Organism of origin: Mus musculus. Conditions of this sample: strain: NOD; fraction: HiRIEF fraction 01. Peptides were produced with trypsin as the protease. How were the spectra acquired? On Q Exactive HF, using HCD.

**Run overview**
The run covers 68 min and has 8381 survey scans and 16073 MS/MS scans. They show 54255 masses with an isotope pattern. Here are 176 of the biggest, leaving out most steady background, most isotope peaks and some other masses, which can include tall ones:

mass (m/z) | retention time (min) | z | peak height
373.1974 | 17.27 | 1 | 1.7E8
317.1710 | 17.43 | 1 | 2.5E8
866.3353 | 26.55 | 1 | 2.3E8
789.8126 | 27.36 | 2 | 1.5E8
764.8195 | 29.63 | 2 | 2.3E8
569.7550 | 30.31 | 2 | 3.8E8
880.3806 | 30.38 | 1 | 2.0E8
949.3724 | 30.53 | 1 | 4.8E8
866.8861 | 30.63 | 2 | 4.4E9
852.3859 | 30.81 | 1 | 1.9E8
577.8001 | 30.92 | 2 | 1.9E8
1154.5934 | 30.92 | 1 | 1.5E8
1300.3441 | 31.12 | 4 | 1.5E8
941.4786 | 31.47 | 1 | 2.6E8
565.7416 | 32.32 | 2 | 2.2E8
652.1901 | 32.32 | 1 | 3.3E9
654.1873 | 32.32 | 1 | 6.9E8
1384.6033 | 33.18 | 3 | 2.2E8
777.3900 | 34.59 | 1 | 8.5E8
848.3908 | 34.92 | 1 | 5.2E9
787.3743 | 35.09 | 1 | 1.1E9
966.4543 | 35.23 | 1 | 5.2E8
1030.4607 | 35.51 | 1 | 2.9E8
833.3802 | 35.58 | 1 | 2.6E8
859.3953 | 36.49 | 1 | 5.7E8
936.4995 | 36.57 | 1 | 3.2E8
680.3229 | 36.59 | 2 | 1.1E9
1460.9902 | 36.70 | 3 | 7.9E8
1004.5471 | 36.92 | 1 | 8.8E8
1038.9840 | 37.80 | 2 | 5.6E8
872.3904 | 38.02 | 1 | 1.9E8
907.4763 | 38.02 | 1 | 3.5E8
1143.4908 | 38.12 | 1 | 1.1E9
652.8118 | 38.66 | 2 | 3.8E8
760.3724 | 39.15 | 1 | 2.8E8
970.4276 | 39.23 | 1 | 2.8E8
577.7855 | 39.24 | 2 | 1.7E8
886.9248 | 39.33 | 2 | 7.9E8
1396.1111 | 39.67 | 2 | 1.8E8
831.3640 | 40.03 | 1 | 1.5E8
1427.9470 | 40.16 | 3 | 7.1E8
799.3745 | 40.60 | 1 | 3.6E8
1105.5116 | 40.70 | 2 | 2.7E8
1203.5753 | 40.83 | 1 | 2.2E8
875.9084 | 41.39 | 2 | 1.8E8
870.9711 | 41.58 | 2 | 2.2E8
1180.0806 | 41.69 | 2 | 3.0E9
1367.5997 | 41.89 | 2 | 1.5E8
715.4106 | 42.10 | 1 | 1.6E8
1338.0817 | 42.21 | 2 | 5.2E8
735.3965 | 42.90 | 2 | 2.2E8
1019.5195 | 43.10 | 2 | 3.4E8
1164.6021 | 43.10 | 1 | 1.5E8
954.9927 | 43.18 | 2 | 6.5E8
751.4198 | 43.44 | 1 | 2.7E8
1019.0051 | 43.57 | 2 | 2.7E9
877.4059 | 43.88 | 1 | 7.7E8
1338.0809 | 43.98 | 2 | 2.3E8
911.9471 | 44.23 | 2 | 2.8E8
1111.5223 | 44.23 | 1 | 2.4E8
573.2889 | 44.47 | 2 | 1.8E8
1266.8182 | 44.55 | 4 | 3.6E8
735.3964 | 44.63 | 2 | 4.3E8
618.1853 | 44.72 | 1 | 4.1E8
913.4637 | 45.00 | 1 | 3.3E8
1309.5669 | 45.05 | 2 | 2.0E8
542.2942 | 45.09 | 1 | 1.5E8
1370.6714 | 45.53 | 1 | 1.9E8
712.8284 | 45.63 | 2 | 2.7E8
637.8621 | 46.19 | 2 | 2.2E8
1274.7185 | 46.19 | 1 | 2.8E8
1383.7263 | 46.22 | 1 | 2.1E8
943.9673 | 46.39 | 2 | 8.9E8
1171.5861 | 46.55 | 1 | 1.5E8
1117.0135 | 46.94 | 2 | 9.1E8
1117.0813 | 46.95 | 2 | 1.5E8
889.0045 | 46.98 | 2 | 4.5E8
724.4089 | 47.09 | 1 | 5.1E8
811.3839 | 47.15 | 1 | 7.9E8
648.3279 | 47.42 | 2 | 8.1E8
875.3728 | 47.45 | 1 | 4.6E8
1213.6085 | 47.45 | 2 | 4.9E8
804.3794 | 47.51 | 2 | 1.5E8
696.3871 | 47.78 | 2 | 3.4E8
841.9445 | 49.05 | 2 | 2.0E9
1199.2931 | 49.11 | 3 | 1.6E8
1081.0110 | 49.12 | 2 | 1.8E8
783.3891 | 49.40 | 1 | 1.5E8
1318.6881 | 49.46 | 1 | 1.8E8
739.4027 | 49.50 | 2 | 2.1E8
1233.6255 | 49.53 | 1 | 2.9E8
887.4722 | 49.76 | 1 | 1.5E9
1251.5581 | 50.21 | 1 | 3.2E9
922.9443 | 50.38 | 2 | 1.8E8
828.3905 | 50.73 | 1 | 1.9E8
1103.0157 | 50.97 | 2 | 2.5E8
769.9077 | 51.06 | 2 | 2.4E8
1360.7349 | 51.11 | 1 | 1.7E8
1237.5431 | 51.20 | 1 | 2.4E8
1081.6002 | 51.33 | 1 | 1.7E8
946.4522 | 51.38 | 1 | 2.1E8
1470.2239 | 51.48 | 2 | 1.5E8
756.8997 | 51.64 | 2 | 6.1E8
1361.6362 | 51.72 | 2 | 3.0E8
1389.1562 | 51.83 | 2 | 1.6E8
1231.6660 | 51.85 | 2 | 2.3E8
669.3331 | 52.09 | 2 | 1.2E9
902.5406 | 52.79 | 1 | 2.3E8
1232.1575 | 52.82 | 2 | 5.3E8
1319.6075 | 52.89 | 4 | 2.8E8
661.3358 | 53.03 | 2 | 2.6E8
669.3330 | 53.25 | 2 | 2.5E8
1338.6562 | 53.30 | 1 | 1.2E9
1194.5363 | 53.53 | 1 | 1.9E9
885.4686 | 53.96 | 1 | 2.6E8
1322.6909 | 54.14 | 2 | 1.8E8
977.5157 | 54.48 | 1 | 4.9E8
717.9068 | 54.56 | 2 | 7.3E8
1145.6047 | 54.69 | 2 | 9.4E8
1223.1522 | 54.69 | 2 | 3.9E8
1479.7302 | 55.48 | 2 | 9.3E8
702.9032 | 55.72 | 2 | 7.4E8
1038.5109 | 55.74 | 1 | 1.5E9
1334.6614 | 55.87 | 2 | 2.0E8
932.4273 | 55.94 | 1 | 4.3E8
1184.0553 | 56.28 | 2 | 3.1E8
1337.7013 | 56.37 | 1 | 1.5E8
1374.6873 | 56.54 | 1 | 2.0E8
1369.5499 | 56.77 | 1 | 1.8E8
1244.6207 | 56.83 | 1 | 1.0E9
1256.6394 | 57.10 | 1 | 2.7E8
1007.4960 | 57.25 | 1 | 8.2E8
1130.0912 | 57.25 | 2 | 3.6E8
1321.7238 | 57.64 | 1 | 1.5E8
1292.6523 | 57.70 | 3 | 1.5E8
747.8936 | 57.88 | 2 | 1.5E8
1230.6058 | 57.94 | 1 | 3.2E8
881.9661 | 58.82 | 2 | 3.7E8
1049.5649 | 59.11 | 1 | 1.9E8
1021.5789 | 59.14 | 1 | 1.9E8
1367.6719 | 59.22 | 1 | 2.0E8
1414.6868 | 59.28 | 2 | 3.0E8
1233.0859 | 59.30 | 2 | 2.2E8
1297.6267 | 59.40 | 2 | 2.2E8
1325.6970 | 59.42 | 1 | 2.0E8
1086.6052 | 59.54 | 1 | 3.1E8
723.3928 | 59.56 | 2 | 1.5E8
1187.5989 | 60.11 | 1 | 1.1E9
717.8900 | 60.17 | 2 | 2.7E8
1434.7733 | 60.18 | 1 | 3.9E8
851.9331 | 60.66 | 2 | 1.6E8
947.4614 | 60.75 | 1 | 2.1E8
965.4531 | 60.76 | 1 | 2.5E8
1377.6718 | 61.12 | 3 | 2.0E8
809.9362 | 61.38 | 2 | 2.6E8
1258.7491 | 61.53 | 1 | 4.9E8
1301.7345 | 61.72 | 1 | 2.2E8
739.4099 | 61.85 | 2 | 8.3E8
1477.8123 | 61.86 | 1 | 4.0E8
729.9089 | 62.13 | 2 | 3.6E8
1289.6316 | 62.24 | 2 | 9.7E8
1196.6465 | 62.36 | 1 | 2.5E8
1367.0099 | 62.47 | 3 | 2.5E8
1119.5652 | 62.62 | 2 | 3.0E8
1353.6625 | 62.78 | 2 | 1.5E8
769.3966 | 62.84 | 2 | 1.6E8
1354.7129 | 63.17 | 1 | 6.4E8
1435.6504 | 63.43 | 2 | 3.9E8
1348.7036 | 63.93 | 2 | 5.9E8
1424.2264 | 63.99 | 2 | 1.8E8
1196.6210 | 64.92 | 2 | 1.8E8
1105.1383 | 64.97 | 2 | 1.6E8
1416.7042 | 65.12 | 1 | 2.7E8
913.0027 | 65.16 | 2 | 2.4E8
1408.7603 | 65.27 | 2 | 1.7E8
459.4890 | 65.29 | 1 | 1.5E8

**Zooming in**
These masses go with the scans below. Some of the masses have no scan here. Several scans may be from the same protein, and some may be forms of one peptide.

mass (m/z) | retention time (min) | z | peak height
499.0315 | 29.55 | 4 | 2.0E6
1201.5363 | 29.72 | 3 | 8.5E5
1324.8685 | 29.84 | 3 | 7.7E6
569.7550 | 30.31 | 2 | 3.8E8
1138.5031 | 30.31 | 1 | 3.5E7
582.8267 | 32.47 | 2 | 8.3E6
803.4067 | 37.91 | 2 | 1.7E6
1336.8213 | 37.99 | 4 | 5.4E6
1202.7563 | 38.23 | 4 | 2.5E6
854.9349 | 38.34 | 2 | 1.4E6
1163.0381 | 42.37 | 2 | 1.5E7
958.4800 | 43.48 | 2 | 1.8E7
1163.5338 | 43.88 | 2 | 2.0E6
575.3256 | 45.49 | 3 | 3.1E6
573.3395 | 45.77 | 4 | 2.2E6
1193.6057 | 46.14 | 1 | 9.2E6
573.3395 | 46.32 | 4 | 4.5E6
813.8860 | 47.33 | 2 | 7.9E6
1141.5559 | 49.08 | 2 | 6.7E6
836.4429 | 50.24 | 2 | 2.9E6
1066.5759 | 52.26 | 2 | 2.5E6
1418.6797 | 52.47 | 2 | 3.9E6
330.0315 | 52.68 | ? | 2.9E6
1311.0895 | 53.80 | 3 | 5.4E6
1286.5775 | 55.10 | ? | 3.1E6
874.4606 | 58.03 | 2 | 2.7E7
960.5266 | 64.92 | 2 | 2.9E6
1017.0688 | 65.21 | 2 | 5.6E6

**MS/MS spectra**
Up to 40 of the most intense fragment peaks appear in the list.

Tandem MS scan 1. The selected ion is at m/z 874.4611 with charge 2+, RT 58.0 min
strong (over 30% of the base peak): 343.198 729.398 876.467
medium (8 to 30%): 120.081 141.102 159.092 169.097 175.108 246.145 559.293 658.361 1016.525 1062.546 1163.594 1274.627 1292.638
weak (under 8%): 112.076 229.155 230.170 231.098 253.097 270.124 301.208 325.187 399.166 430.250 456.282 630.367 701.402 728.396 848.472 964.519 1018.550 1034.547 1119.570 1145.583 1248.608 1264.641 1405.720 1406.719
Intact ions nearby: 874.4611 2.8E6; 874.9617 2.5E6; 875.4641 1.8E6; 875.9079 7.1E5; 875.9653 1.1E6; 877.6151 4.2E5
Possible peptides: {"[TMT6plex]-LYIDETVNDNIPL": "55%"}
Protein: Fibrinogen beta chain (Fgb, Q8K0E8), if the peptide is right
Interpreted peaks: {"y4+": 456.282, "y2+": 229.155, "whole tag": 230.170, "b6+": 964.519}

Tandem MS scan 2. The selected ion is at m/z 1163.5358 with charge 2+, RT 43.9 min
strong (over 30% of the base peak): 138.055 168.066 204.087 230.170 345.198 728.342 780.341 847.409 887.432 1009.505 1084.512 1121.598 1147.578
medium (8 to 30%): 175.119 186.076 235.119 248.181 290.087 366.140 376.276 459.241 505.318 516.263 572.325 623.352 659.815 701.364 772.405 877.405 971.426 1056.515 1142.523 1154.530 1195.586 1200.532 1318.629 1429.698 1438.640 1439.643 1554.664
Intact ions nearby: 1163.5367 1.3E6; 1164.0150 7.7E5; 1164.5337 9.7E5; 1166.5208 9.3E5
Possible peptides: {"[TMT6plex]-DNLEAN[Deamidated]YQNADQYFYAR picked at isotope +1": "85%"}
Protein: Serum amyloid A-4 protein (Saa4, P31532)
Interpreted peaks: {"b1+": 345.198, "b6+": 887.432, "whole tag": 230.170, "y6+": 847.409, "y11+ iso1": 1439.643, "y11+": 1438.640, "y1+": 175.119, "b4+": 701.364, "b5+": 772.405, "b2+": 459.241, "prec-NH3++": 1154.530, "b3+": 572.325}

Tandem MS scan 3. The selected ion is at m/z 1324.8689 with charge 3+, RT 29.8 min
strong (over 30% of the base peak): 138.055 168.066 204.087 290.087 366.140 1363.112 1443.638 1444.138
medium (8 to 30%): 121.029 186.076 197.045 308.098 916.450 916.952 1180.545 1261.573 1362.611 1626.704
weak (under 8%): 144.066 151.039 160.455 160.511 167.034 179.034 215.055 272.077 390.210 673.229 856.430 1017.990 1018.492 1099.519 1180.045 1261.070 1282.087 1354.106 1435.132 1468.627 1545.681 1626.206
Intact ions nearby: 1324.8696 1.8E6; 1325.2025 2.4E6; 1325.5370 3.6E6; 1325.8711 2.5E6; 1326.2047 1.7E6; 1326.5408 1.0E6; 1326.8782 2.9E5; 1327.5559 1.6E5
Possible peptides: unknown

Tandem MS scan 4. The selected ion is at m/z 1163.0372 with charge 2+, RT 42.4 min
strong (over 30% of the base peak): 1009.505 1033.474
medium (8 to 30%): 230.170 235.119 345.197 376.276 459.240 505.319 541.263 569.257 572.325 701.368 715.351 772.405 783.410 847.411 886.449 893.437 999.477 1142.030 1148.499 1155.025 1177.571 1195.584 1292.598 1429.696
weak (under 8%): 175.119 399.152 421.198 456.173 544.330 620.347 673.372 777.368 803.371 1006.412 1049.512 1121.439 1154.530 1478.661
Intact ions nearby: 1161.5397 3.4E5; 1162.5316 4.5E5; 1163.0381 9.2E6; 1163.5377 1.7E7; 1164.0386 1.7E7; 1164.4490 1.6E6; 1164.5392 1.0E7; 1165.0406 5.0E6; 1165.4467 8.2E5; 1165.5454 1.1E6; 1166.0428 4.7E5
Possible peptides: {"[TMT6plex]-DNLEANYQN[Deamidated]ADQYFYAR": "99%"}
Protein: Serum amyloid A-4 protein (Saa4, P31532)
Interpreted peaks: {"y8+": 1033.474, "y6+": 847.411, "b4+": 701.368, "b1+": 345.197, "prec-NH3++ iso1": 1155.025, "b9+": 1292.598, "b6+": 886.449, "whole tag": 230.170, "b2+": 459.240, "b8+": 1177.571, "b3+": 572.325, "b5+": 772.405, "y9+": 1148.499, "a3+": 544.330, "prec-NH3++": 1154.530, "b7+": 1049.512, "y1+": 175.119, "b11+": 1478.661, "a4+": 673.372}

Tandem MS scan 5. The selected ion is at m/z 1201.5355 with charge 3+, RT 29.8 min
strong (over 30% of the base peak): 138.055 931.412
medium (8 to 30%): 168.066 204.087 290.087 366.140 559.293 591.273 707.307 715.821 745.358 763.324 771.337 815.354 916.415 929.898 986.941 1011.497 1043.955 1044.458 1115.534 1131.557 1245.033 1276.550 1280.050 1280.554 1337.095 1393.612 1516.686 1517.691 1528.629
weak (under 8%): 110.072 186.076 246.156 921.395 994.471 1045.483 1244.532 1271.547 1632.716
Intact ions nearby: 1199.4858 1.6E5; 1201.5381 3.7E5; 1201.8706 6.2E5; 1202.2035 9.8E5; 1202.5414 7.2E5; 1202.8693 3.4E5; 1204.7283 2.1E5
Possible peptides: {"[TMT6plex]-EAEGEGNTGSDHQSTELDGTQDAIPAGDESEAR": "90%"}
Protein: Isoform 2 of Sarcalumenin (Srl, Q7TQ48-1)
Interpreted peaks: {"y9+": 931.412, "b18++ iso1": 1044.458, "b22++ iso1": 1245.033, "b23++ iso1": 1280.554, "b13++": 771.337, "b11+": 1276.550, "y11+": 1115.534, "b18++": 1043.955, "y5+": 591.273, "y15+ iso1": 1517.691, "b12++": 707.307, "y15+": 1516.686, "b16++": 929.898, "y7+": 763.324, "b5+": 745.358, "b3+": 559.293, "b7+": 916.415, "b23++": 1280.050, "b22++": 1244.532, "immonium H": 110.072, "b23-NH3++": 1271.547, "y2+": 246.156}

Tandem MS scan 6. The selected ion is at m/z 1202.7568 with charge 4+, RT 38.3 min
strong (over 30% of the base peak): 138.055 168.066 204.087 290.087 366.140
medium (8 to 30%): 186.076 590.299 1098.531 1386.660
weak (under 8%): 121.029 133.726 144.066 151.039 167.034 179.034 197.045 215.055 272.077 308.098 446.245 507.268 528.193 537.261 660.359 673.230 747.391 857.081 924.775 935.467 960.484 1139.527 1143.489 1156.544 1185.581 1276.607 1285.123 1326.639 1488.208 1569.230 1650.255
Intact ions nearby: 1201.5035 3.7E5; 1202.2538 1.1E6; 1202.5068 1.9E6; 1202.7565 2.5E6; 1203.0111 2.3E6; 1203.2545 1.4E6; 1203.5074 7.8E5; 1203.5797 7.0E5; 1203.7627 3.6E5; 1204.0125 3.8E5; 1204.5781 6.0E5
Possible peptides: not identified

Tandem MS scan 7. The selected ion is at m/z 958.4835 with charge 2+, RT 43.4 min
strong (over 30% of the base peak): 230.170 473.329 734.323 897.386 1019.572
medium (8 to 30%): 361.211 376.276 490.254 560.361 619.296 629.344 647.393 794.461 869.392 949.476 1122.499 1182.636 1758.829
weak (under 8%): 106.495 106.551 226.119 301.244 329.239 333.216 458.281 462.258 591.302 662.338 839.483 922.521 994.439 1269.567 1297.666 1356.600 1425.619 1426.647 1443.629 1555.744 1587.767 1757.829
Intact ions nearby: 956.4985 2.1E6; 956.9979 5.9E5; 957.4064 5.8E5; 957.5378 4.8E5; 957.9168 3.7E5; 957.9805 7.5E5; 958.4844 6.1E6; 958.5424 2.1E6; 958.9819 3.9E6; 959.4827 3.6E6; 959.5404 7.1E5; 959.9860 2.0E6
Possible peptides: {"[TMT6plex]-MEEDYPQFSSPK[TMT6plex]": "99%"}
Protein: Alpha-2-antiplasmin (Serpinf2, Q61247)
Interpreted peaks: {"b4+": 734.323, "y2+": 473.329, "y7+": 1019.572, "b5+": 897.386, "whole tag": 230.170, "y8+": 1182.636, "y4+": 647.393, "y3+": 560.361, "b2+": 490.254, "y5+": 794.461, "b7+": 1122.499, "b3+": 619.296, "b1+": 361.211, "a5+": 869.392, "y1+": 376.276, "prec-H2O++": 949.476, "b8+": 1269.567, "b10+": 1443.629, "b9+": 1356.600, "a1+": 333.216, "b10-H2O+": 1425.619, "y11+": 1555.744, "y9+": 1297.666, "y6+": 922.521, "a2+": 462.258, "internal PQ": 226.119, "a3+": 591.302, "b6+": 994.439}

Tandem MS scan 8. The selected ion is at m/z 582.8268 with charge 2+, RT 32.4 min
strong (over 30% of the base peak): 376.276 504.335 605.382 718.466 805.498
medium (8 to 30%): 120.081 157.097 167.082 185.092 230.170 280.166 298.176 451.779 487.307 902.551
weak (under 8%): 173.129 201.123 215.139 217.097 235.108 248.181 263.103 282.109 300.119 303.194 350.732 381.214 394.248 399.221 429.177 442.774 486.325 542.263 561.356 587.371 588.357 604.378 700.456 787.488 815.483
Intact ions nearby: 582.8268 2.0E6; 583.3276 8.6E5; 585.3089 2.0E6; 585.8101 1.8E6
Possible peptides: {"FDPSLTQK[TMT6plex]": "99%"}
Protein: Alpha-2-antiplasmin (Serpinf2, Q61247)
Interpreted peaks: {"y3+": 605.382, "y2+": 504.335, "y1+": 376.276, "y4+": 718.466, "y5+": 805.498, "internal PS": 185.092, "y6++": 451.779, "internal PS-H2O": 167.082, "internal PSL-H2O": 280.166, "y6+": 902.551, "immonium F": 120.081, "internal PS-CO": 157.097, "whole tag": 230.170, "y2-NH3+": 487.307, "internal PSL": 298.176, "a2+": 235.108, "y6-H2O++": 442.774, "b2+": 263.103, "internal DPS-H2O": 282.109, "y5-H2O+": 787.488, "b4-H2O+": 429.177, "y5-H2O++": 394.248, "internal DPS": 300.119, "internal PSLT": 399.221, "internal SL-CO": 173.129, "y3-H2O+": 587.371, "y4-H2O+": 700.456, "internal SL": 201.123, "y2-H2O+": 486.325, "internal LT": 215.139, "y4-H2O++": 350.732, "y3-NH3+": 588.357, "b5-H2O+": 542.263}

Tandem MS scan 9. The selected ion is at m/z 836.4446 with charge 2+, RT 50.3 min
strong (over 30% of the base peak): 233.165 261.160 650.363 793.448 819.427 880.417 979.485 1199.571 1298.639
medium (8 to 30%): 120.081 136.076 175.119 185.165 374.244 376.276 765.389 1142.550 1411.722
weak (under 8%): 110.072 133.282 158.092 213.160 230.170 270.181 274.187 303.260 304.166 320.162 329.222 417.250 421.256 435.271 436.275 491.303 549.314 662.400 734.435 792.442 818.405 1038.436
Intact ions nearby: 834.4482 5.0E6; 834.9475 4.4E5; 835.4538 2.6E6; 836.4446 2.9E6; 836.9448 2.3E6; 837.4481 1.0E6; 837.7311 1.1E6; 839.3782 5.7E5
Possible peptides: {"FIIVGYVDDTQFVR": "99%"}
Protein: H-2 class I histocompatibility antigen, Q10 alpha chain (H2-Q10, P01898) (or a close relative)
Interpreted peaks: {"b2+": 261.160, "y10+": 1199.571, "a2+": 233.165, "y5+": 650.363, "y11+": 1298.639, "y7+": 880.417, "y8+": 979.485, "immonium F": 120.081, "y6+": 765.389, "y1+": 175.119, "y9+": 1142.550, "b3+": 374.244, "y12+": 1411.722, "internal IV-CO": 185.165, "immonium Y": 136.076, "internal IVG": 270.181, "internal IV": 213.160, "internal VGY": 320.162, "y3+": 421.256, "y2+": 274.187, "y4+": 549.314, "y1-NH3+": 158.092}

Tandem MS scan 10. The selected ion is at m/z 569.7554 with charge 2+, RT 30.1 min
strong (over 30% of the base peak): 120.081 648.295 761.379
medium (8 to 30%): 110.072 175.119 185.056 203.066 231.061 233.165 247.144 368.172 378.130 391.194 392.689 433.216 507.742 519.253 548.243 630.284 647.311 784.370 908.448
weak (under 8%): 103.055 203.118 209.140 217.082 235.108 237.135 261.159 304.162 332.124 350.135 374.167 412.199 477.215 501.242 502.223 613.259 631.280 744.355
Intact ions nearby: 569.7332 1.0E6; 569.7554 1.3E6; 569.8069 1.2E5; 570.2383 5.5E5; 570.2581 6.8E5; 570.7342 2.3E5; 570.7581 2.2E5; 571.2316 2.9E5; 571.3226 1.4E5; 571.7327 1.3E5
Possible peptides: {"DDFLEQSER": "99%"}
Protein: Alpha-2-antiplasmin (Serpinf2, Q61247)
Interpreted peaks: {"immonium F": 120.081, "y5+": 648.295, "y6+": 761.379, "y4+": 519.253, "b2+": 231.061, "y1+": 175.119, "y7+": 908.448, "b3+": 378.130, "internal FL-CO": 233.165, "y5-H2O+": 630.284, "y3+": 391.194, "a2+": 203.066, "y4-NH3+": 502.223, "y4-H2O+": 501.242, "a3+": 350.135, "y2+": 304.162, "y3-NH3+": 374.167, "internal FL": 261.159, "y6-NH3+": 744.355, "internal SE": 217.082}

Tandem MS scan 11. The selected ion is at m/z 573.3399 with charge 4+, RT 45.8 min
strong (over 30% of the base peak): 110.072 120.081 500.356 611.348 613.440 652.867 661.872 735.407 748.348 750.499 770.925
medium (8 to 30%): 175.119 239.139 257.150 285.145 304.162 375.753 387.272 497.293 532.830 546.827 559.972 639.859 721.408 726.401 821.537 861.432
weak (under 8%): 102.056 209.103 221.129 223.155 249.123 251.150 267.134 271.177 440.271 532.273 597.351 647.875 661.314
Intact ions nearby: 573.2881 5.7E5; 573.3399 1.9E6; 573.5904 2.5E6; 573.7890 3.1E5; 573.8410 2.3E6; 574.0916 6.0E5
Possible peptides: {"[TMT6plex]-K[TMT6plex]YEGGVETFAHLIVLR": "99%"}
Protein: Alpha-1-acid glycoprotein 1 (Orm1, Q60590)
Interpreted peaks: {"immonium H": 110.072, "y5+": 613.440, "y4+": 500.356, "b8++": 661.872, "b10++": 770.925, "b7++": 611.348, "immonium F": 120.081, "b9++": 735.407, "b8-H2O++": 652.867, "b2+": 750.499, "y1+": 175.119, "b6++": 546.827, "b2++": 375.753, "y7+": 821.537, "b9-H2O++": 726.401, "y3+": 387.272, "b5++": 497.293, "b11+++": 559.972, "internal HL-CO": 223.155, "y2-NH3+": 271.177, "internal HL": 251.150, "immonium E": 102.056, "b3++": 440.271, "internal AH": 209.103, "internal TF-CO": 221.129, "internal TF": 249.123}

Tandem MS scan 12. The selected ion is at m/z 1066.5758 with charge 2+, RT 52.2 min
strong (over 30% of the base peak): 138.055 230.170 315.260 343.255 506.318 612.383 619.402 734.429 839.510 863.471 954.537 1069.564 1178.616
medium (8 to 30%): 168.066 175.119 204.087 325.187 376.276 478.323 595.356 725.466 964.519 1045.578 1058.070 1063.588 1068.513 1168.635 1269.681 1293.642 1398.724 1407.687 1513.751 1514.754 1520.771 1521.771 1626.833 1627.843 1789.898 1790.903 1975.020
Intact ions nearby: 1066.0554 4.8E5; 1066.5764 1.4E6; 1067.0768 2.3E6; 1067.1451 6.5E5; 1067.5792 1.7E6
Possible peptides: {"[TMT6plex]-LYIDETVN[Deamidated]DNIPLNLR": "99%"}
Protein: Fibrinogen beta chain (Fgb, Q8K0E8)
Interpreted peaks: {"y8+": 954.537, "y7+": 839.510, "b4+": 734.429, "b1+": 343.255, "whole tag": 230.170, "b2+": 506.318, "y5+": 612.383, "y9+": 1069.564, "b8+": 1178.616, "b3+": 619.402, "a1+": 315.260, "b5+": 863.471, "b6+": 964.519, "y1+": 175.119, "y12+": 1398.724, "y5-NH3+": 595.356, "b9+": 1293.642, "b7+": 1063.588, "y15+ iso1": 1790.903, "y13+ iso1": 1514.754, "prec-NH3++": 1058.070, "y13+": 1513.751, "b11+ iso1": 1521.771, "internal NIP": 325.187, "y15+": 1789.898, "y11+": 1269.681, "b10+": 1407.687, "b7-H2O+": 1045.578, "b11+": 1520.771, "a2+": 478.323, "y14+ iso1": 1627.843, "y10+": 1168.635, "y14+": 1626.833, "y6+": 725.466}

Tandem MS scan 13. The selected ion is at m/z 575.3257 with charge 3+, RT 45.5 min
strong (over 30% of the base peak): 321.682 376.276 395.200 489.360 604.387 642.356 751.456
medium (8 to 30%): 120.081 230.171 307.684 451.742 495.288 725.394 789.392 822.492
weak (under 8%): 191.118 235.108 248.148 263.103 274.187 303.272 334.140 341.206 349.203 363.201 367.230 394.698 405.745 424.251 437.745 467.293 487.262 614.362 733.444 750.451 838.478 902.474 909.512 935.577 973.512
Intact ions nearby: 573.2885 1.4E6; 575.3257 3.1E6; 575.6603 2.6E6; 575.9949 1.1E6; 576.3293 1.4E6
Possible peptides: {"[TMT6plex]-HGAFM[Oxidation]LAFDLK[TMT6plex]": "99%"}
Protein: Alpha-1-acid glycoprotein 1 (Orm1, Q60590) (or a close relative)
Interpreted peaks: {"b5++": 395.200, "y4+": 751.456, "y2+": 489.360, "b4+": 642.356, "y3+": 604.387, "b4++": 321.682, "y1+": 376.276, "immonium F": 120.081, "b3+": 495.288, "b5+": 789.392, "y5+": 822.492, "b6++": 451.742, "whole tag": 230.171, "b5-CH4SO+": 725.394, "y6+": 935.577, "a4+": 614.362, "b2+": 424.251, "b3++": 248.148, "b6+": 902.474, "b1+": 367.230, "internal FD": 263.103, "b7+": 973.512, "a3+": 467.293, "b7-CH4SO+": 909.512, "internal FD-CO": 235.108, "internal AFD": 334.140, "y4-H2O+": 733.444, "b7++": 487.262, "b6-CH4SO+": 838.478}

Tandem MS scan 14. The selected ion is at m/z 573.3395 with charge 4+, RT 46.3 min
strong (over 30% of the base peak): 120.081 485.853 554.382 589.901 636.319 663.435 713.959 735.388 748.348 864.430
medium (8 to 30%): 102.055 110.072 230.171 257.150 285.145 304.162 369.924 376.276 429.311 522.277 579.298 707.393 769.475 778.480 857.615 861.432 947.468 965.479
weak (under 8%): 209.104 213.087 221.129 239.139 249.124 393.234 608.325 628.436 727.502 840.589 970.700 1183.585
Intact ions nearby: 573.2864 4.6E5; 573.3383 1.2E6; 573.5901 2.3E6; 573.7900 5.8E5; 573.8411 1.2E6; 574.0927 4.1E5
Possible peptides: {"[TMT6plex]-YEGGVETFAHLIVLRK[TMT6plex]": "99%"}
Protein: Alpha-1-acid glycoprotein 1 (Orm1, Q60590)
Interpreted peaks: {"b4+": 636.319, "y8++": 589.901, "b5+": 735.388, "y7++": 554.382, "y9++": 663.435, "y10++": 713.959, "b6+": 864.430, "immonium F": 120.081, "y6++": 485.853, "y11++": 778.480, "a5+": 707.393, "b7+": 965.479, "immonium E": 102.055, "whole tag": 230.171, "immonium H": 110.072, "b7-H2O+": 947.468, "y7+++": 369.924, "y11-H2O++": 769.475, "b3+": 579.298, "y5++": 429.311, "y1+": 376.276, "b2+": 522.277, "y5+": 857.615, "internal TF-CO": 221.129, "internal AH": 209.104, "y4-NH3+": 727.502, "a4+": 608.325, "b9+": 1183.585, "y3-NH3+": 628.436, "y5-NH3+": 840.589, "b1+": 393.234, "y6+": 970.700, "internal TF": 249.124}

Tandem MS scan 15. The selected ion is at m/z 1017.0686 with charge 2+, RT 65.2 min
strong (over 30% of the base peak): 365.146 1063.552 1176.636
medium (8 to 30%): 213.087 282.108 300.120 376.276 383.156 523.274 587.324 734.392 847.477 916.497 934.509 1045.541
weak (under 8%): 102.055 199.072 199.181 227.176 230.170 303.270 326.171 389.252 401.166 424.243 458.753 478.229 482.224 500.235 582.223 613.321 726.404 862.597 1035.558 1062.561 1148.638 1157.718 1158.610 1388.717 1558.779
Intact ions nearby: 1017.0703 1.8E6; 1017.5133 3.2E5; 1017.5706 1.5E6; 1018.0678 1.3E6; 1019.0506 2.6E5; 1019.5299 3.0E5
Possible peptides: {"[TMT6plex]-IEDFLSELPDSTVLLL": "90%"}
Protein: Alpha-2-antiplasmin (Serpinf2, Q61247)
Interpreted peaks: {"b8+": 1176.636, "b7+": 1063.552, "b5+": 847.477, "internal PD": 213.087, "b4+": 734.392, "b3+": 587.324, "b7-H2O+": 1045.541, "b6+": 934.509, "internal PDS": 300.120, "b6-H2O+": 916.497, "internal PDS-H2O": 282.108, "a8+": 1148.638, "a7+": 1035.558, "whole tag": 230.170, "immonium E": 102.055, "internal PDSTVL": 613.321, "y2-H2O+": 227.176, "b10+": 1388.717, "b12-H2O+": 1558.779, "internal PDST": 401.166, "internal LPD": 326.171, "internal PDSTV": 500.235}

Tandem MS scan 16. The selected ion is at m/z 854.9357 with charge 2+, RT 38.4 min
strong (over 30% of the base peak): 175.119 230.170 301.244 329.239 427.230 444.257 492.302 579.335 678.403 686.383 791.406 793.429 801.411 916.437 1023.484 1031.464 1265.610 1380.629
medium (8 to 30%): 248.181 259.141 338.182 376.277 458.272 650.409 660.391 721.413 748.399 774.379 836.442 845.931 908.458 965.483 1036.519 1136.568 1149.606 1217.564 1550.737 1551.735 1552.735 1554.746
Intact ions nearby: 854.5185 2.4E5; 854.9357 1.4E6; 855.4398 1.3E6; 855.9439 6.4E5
Possible peptides: {"[TMT6plex]-VYSVN[Deamidated]DDLEPATR": "99%"}
Protein: Expressed sequence AI182371 (AI182371, A2AS37)
Interpreted peaks: {"y4+": 444.257, "y6+": 686.383, "y8+": 916.437, "b1+": 329.239, "b5+": 793.429, "whole tag": 230.170, "b7+": 1023.484, "b9+": 1265.610, "y7+": 801.411, "y9+": 1031.464, "y12+": 1380.629, "b3+": 579.335, "y1+": 175.119, "b4+": 678.403, "a1+": 301.244, "b2+": 492.302, "y4-NH3+": 427.230, "b6+": 908.458, "y11+": 1217.564, "b8+": 1136.568, "prec-H2O++": 845.931, "b4-H2O+": 660.391, "a4+": 650.409, "y2-NH3+": 259.141}

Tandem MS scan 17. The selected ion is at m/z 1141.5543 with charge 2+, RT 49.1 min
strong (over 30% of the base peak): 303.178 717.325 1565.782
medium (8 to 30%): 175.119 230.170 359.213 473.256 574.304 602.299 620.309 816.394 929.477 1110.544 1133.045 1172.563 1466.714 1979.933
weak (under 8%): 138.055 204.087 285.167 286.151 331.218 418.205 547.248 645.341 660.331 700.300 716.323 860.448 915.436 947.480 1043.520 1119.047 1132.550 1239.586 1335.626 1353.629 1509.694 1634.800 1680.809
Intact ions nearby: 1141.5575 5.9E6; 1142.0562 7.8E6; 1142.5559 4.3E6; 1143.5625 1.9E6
Possible peptides: {"[TMT6plex]-ENEN[Deamidated]VINEYSSILEDQR": "99%"}
Protein: Fibrinogen beta chain (Fgb, Q8K0E8)
Interpreted peaks: {"b4+": 717.325, "y2+": 303.178, "y13+": 1565.782, "b3+": 602.299, "b5+": 816.394, "prec-NH3++": 1133.045, "b1+": 359.213, "whole tag": 230.170, "b6+": 929.477, "a3+": 574.304, "y1+": 175.119, "y9+": 1110.544, "b2+": 473.256, "b15+": 1979.933, "b8+": 1172.563, "y12+": 1466.714, "y11+": 1353.629, "y2-NH3+": 286.151, "y3+": 418.205, "prec-H2O++": 1132.550, "y14+": 1680.809, "a1+": 331.218, "y5+": 660.331, "b7+": 1043.520, "y8+": 947.480, "b9+": 1335.626, "y2-H2O+": 285.167, "y7+": 860.448, "y10+": 1239.586, "y4+": 547.248, "b4-NH3+": 700.300, "b11+": 1509.694}

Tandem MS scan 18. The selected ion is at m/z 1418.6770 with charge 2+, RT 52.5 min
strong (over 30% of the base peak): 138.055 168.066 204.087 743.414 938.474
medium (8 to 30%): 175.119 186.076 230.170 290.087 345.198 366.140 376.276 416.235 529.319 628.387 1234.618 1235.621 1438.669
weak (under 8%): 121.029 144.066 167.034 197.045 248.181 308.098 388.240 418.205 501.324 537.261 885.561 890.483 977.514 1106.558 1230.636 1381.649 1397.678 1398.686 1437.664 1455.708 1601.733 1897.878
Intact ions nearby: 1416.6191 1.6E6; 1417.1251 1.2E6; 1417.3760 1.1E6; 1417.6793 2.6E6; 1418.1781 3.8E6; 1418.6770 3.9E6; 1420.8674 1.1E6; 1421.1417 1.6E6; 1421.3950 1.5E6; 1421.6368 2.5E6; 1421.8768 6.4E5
Possible peptides: {"[TMT6plex]-DALVDFSEQYGPETDPYFIQDR picked at isotope +2": "99%"}
Protein: Latent-transforming growth factor beta-binding protein 1 (Ltbp1, Q8CG19)
Interpreted peaks: {"y7+": 938.474, "b5+": 743.414, "b3+": 529.319, "b2+": 416.235, "y1+": 175.119, "b1+": 345.198, "b4+": 628.387, "whole tag": 230.170, "b9+ iso1": 1235.621, "b9+": 1234.618, "y12+ iso1": 1438.669, "b8+": 1106.558, "b6+": 890.483, "a2+": 388.240, "b10+ iso1": 1398.686, "a3+": 501.324, "b7+": 977.514, "y12+": 1437.664, "b10+": 1397.678, "y3+": 418.205}

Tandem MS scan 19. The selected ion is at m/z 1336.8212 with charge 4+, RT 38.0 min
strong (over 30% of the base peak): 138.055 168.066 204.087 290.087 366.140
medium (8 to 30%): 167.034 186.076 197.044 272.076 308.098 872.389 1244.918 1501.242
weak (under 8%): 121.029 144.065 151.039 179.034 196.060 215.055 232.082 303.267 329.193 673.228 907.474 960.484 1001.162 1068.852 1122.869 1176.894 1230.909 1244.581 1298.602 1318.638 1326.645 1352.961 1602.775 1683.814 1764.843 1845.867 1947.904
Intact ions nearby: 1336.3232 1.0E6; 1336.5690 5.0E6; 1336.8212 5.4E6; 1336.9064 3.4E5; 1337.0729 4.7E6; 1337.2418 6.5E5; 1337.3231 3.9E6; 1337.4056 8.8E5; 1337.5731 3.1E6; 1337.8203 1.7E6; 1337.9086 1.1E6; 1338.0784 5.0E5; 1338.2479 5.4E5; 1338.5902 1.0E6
Possible peptides: not identified

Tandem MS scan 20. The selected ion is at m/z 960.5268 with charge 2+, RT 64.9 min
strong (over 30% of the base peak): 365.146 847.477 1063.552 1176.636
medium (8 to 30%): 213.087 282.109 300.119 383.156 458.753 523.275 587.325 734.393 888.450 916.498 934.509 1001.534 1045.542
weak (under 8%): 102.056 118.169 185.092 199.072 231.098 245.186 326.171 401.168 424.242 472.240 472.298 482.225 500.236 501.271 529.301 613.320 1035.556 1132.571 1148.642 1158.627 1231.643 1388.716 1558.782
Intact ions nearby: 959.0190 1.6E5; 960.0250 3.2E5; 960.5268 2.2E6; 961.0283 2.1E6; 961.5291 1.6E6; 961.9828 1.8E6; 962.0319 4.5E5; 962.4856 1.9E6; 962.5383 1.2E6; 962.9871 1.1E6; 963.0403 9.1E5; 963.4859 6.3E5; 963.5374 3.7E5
Against scan 15, this peptide measures about 113.08 Da lighter. The peaks in common include that scan's b3+, b4+, b5+, b6+, b7+, b8+ and b10+.
Possible peptides: {"[TMT6plex]-IEDFLSELPDSTVLL": "99%"}
Protein: Alpha-2-antiplasmin (Serpinf2, Q61247)
Interpreted peaks: {"b8+": 1176.636, "b7+": 1063.552, "b5+": 847.477, "internal PD": 213.087, "b4+": 734.393, "b3+": 587.325, "b7-H2O+": 1045.542, "b6-H2O+": 916.498, "b6+": 934.509, "internal PDS": 300.119, "internal PDS-H2O": 282.109, "a8+": 1148.642, "a7+": 1035.556, "immonium E": 102.056, "y2+": 245.186, "internal PD-CO": 185.092, "internal PDST": 401.168, "internal PDSTVL": 613.320, "internal LPD": 326.171, "b12-H2O+": 1558.782, "b8-H2O+": 1158.627, "internal PDSTV": 500.236, "b10+": 1388.716, "b2+": 472.298}

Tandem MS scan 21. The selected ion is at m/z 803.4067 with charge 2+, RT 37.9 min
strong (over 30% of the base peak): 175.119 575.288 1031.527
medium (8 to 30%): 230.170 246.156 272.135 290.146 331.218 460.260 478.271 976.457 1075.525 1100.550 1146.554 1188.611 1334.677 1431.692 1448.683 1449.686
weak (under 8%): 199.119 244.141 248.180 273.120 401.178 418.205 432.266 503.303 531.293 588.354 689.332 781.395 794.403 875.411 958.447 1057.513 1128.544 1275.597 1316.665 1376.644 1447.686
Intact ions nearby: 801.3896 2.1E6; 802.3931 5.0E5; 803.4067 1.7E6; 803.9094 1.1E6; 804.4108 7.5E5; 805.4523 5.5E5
Possible peptides: {"[TMT6plex]-TEN[Deamidated]GGWTVIQN[Deamidated]R": "99%"}
Protein: Fibrinogen beta chain (Fgb, Q8K0E8)
Interpreted peaks: {"b3+": 575.288, "y9+": 1031.527, "y1+": 175.119, "y2+": 290.146, "whole tag": 230.170, "b2+": 460.260, "b8+": 1075.525, "y10+": 1146.554, "b9+": 1188.611, "y2-H2O+": 272.135, "b7+": 976.457, "b11+": 1431.692, "b1+": 331.218, "b10+": 1316.665, "prec-H2O++": 794.403, "b7-H2O+": 958.447, "y11+": 1275.597, "b6+": 875.411, "b8-H2O+": 1057.513, "y3+": 418.205, "y10-H2O+": 1128.544, "y3-NH3+": 401.178, "y2-NH3+": 273.120, "a2+": 432.266, "b5+": 689.332, "y4+": 531.293}

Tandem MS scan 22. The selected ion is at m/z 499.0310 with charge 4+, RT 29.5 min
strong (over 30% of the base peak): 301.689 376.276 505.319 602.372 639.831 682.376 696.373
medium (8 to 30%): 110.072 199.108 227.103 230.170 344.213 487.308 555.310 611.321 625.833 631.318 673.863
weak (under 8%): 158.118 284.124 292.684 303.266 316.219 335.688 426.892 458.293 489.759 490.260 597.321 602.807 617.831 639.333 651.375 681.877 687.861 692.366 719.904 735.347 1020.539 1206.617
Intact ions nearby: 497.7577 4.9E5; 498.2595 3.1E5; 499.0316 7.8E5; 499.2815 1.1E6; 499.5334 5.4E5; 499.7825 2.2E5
Possible peptides: {"[TMT6plex]-NPNHFRPEGLPEK[TMT6plex]": "99%"}
Protein: Serum amyloid A-4 protein (Saa4, P31532)
Interpreted peaks: {"y2+": 505.319, "b9++": 639.831, "y3+": 602.372, "y1+": 376.276, "y3++": 301.689, "b10++": 696.373, "b1+": 344.213, "b8++": 611.321, "whole tag": 230.170, "b3+": 555.310, "y2-H2O+": 487.308, "b9-NH3++": 631.318, "internal PE-CO": 199.108, "immonium H": 110.072, "internal PE": 227.103, "y9++": 651.375, "y3-H2O++": 292.684, "y10++": 719.904, "b9+++": 426.892, "b4+": 692.366, "a1+": 316.219, "b6-NH3++": 489.759, "b10-NH3++": 687.861, "internal PEG": 284.124, "b8-NH3++": 602.807}

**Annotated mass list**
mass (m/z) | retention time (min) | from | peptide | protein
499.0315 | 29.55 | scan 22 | [TMT6plex]-NPNHFRPEGLPEK[TMT6plex] | Saa4
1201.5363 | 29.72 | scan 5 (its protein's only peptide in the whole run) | [TMT6plex]-EAEGEGNTGSDHQSTELDGTQDAIPAGDESEAR | Srl (rests on one peptide)
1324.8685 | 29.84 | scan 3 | unassigned | -
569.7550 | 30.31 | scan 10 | DDFLEQSER | Serpinf2
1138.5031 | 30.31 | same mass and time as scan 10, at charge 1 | DDFLEQSER | Serpinf2
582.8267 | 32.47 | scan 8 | FDPSLTQK[TMT6plex] | Serpinf2
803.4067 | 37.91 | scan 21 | [TMT6plex]-TEN[Deamidated]GGWTVIQN[Deamidated]R | Fgb
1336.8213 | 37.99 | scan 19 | unassigned | -
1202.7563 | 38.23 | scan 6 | unassigned | -
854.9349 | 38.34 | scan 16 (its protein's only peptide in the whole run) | [TMT6plex]-VYSVN[Deamidated]DDLEPATR | Expressed sequence AI182371 (A2AS37) (rests on one peptide)
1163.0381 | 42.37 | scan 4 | [TMT6plex]-DNLEANYQN[Deamidated]ADQYFYAR | Saa4
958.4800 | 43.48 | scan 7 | [TMT6plex]-MEEDYPQFSSPK[TMT6plex] | Serpinf2
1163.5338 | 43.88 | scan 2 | [TMT6plex]-DNLEAN[Deamidated]YQNADQYFYAR picked at isotope +1 | Saa4
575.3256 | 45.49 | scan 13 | [TMT6plex]-HGAFM[Oxidation]LAFDLK[TMT6plex] | Orm1 (or a close relative)
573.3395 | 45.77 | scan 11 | [TMT6plex]-K[TMT6plex]YEGGVETFAHLIVLR | Orm1
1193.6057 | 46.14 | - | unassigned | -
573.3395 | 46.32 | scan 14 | [TMT6plex]-YEGGVETFAHLIVLRK[TMT6plex] | Orm1
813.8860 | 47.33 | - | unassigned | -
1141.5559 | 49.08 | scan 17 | [TMT6plex]-ENEN[Deamidated]VINEYSSILEDQR | Fgb
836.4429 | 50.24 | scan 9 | FIIVGYVDDTQFVR | H2-Q10 (or a close relative)
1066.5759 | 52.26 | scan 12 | [TMT6plex]-LYIDETVN[Deamidated]DNIPLNLR | Fgb
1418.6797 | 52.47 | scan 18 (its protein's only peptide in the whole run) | [TMT6plex]-DALVDFSEQYGPETDPYFIQDR picked at isotope +2 | Ltbp1 (rests on one peptide)
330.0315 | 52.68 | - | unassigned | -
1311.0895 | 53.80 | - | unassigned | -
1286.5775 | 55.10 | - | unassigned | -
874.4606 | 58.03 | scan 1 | [TMT6plex]-LYIDETVNDNIPL (uncertain) | Fgb, if the peptide is right
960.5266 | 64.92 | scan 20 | [TMT6plex]-IEDFLSELPDSTVLL | Serpinf2
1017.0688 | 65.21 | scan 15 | [TMT6plex]-IEDFLSELPDSTVLLL | Serpinf2

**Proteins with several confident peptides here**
- Scans 2, 4 and 22: 2 peptides of Serum amyloid A-4 protein (Saa4, P31532). These scans cover residues 41-57 and 117-129 of its 130 residues.
- Scans 7, 8, 10, 15 and 20: 5 peptides of Alpha-2-antiplasmin (Serpinf2, Q61247). These scans cover residues 176-184, 216-231, 245-252 and 480-491 of its 491 residues.
- Scans 11, 13 and 14: 3 peptides of Alpha-1-acid glycoprotein 1 (Orm1, Q60590). These scans cover residues 109-136 of its 207 residues. 1 of the peptides could also come from a close relative.
- Scans 12, 17 and 21: 3 peptides of Fibrinogen beta chain (Fgb, Q8K0E8). These scans cover residues 154-186 and 264-275 of its 481 residues. Scan 1 may belong here too.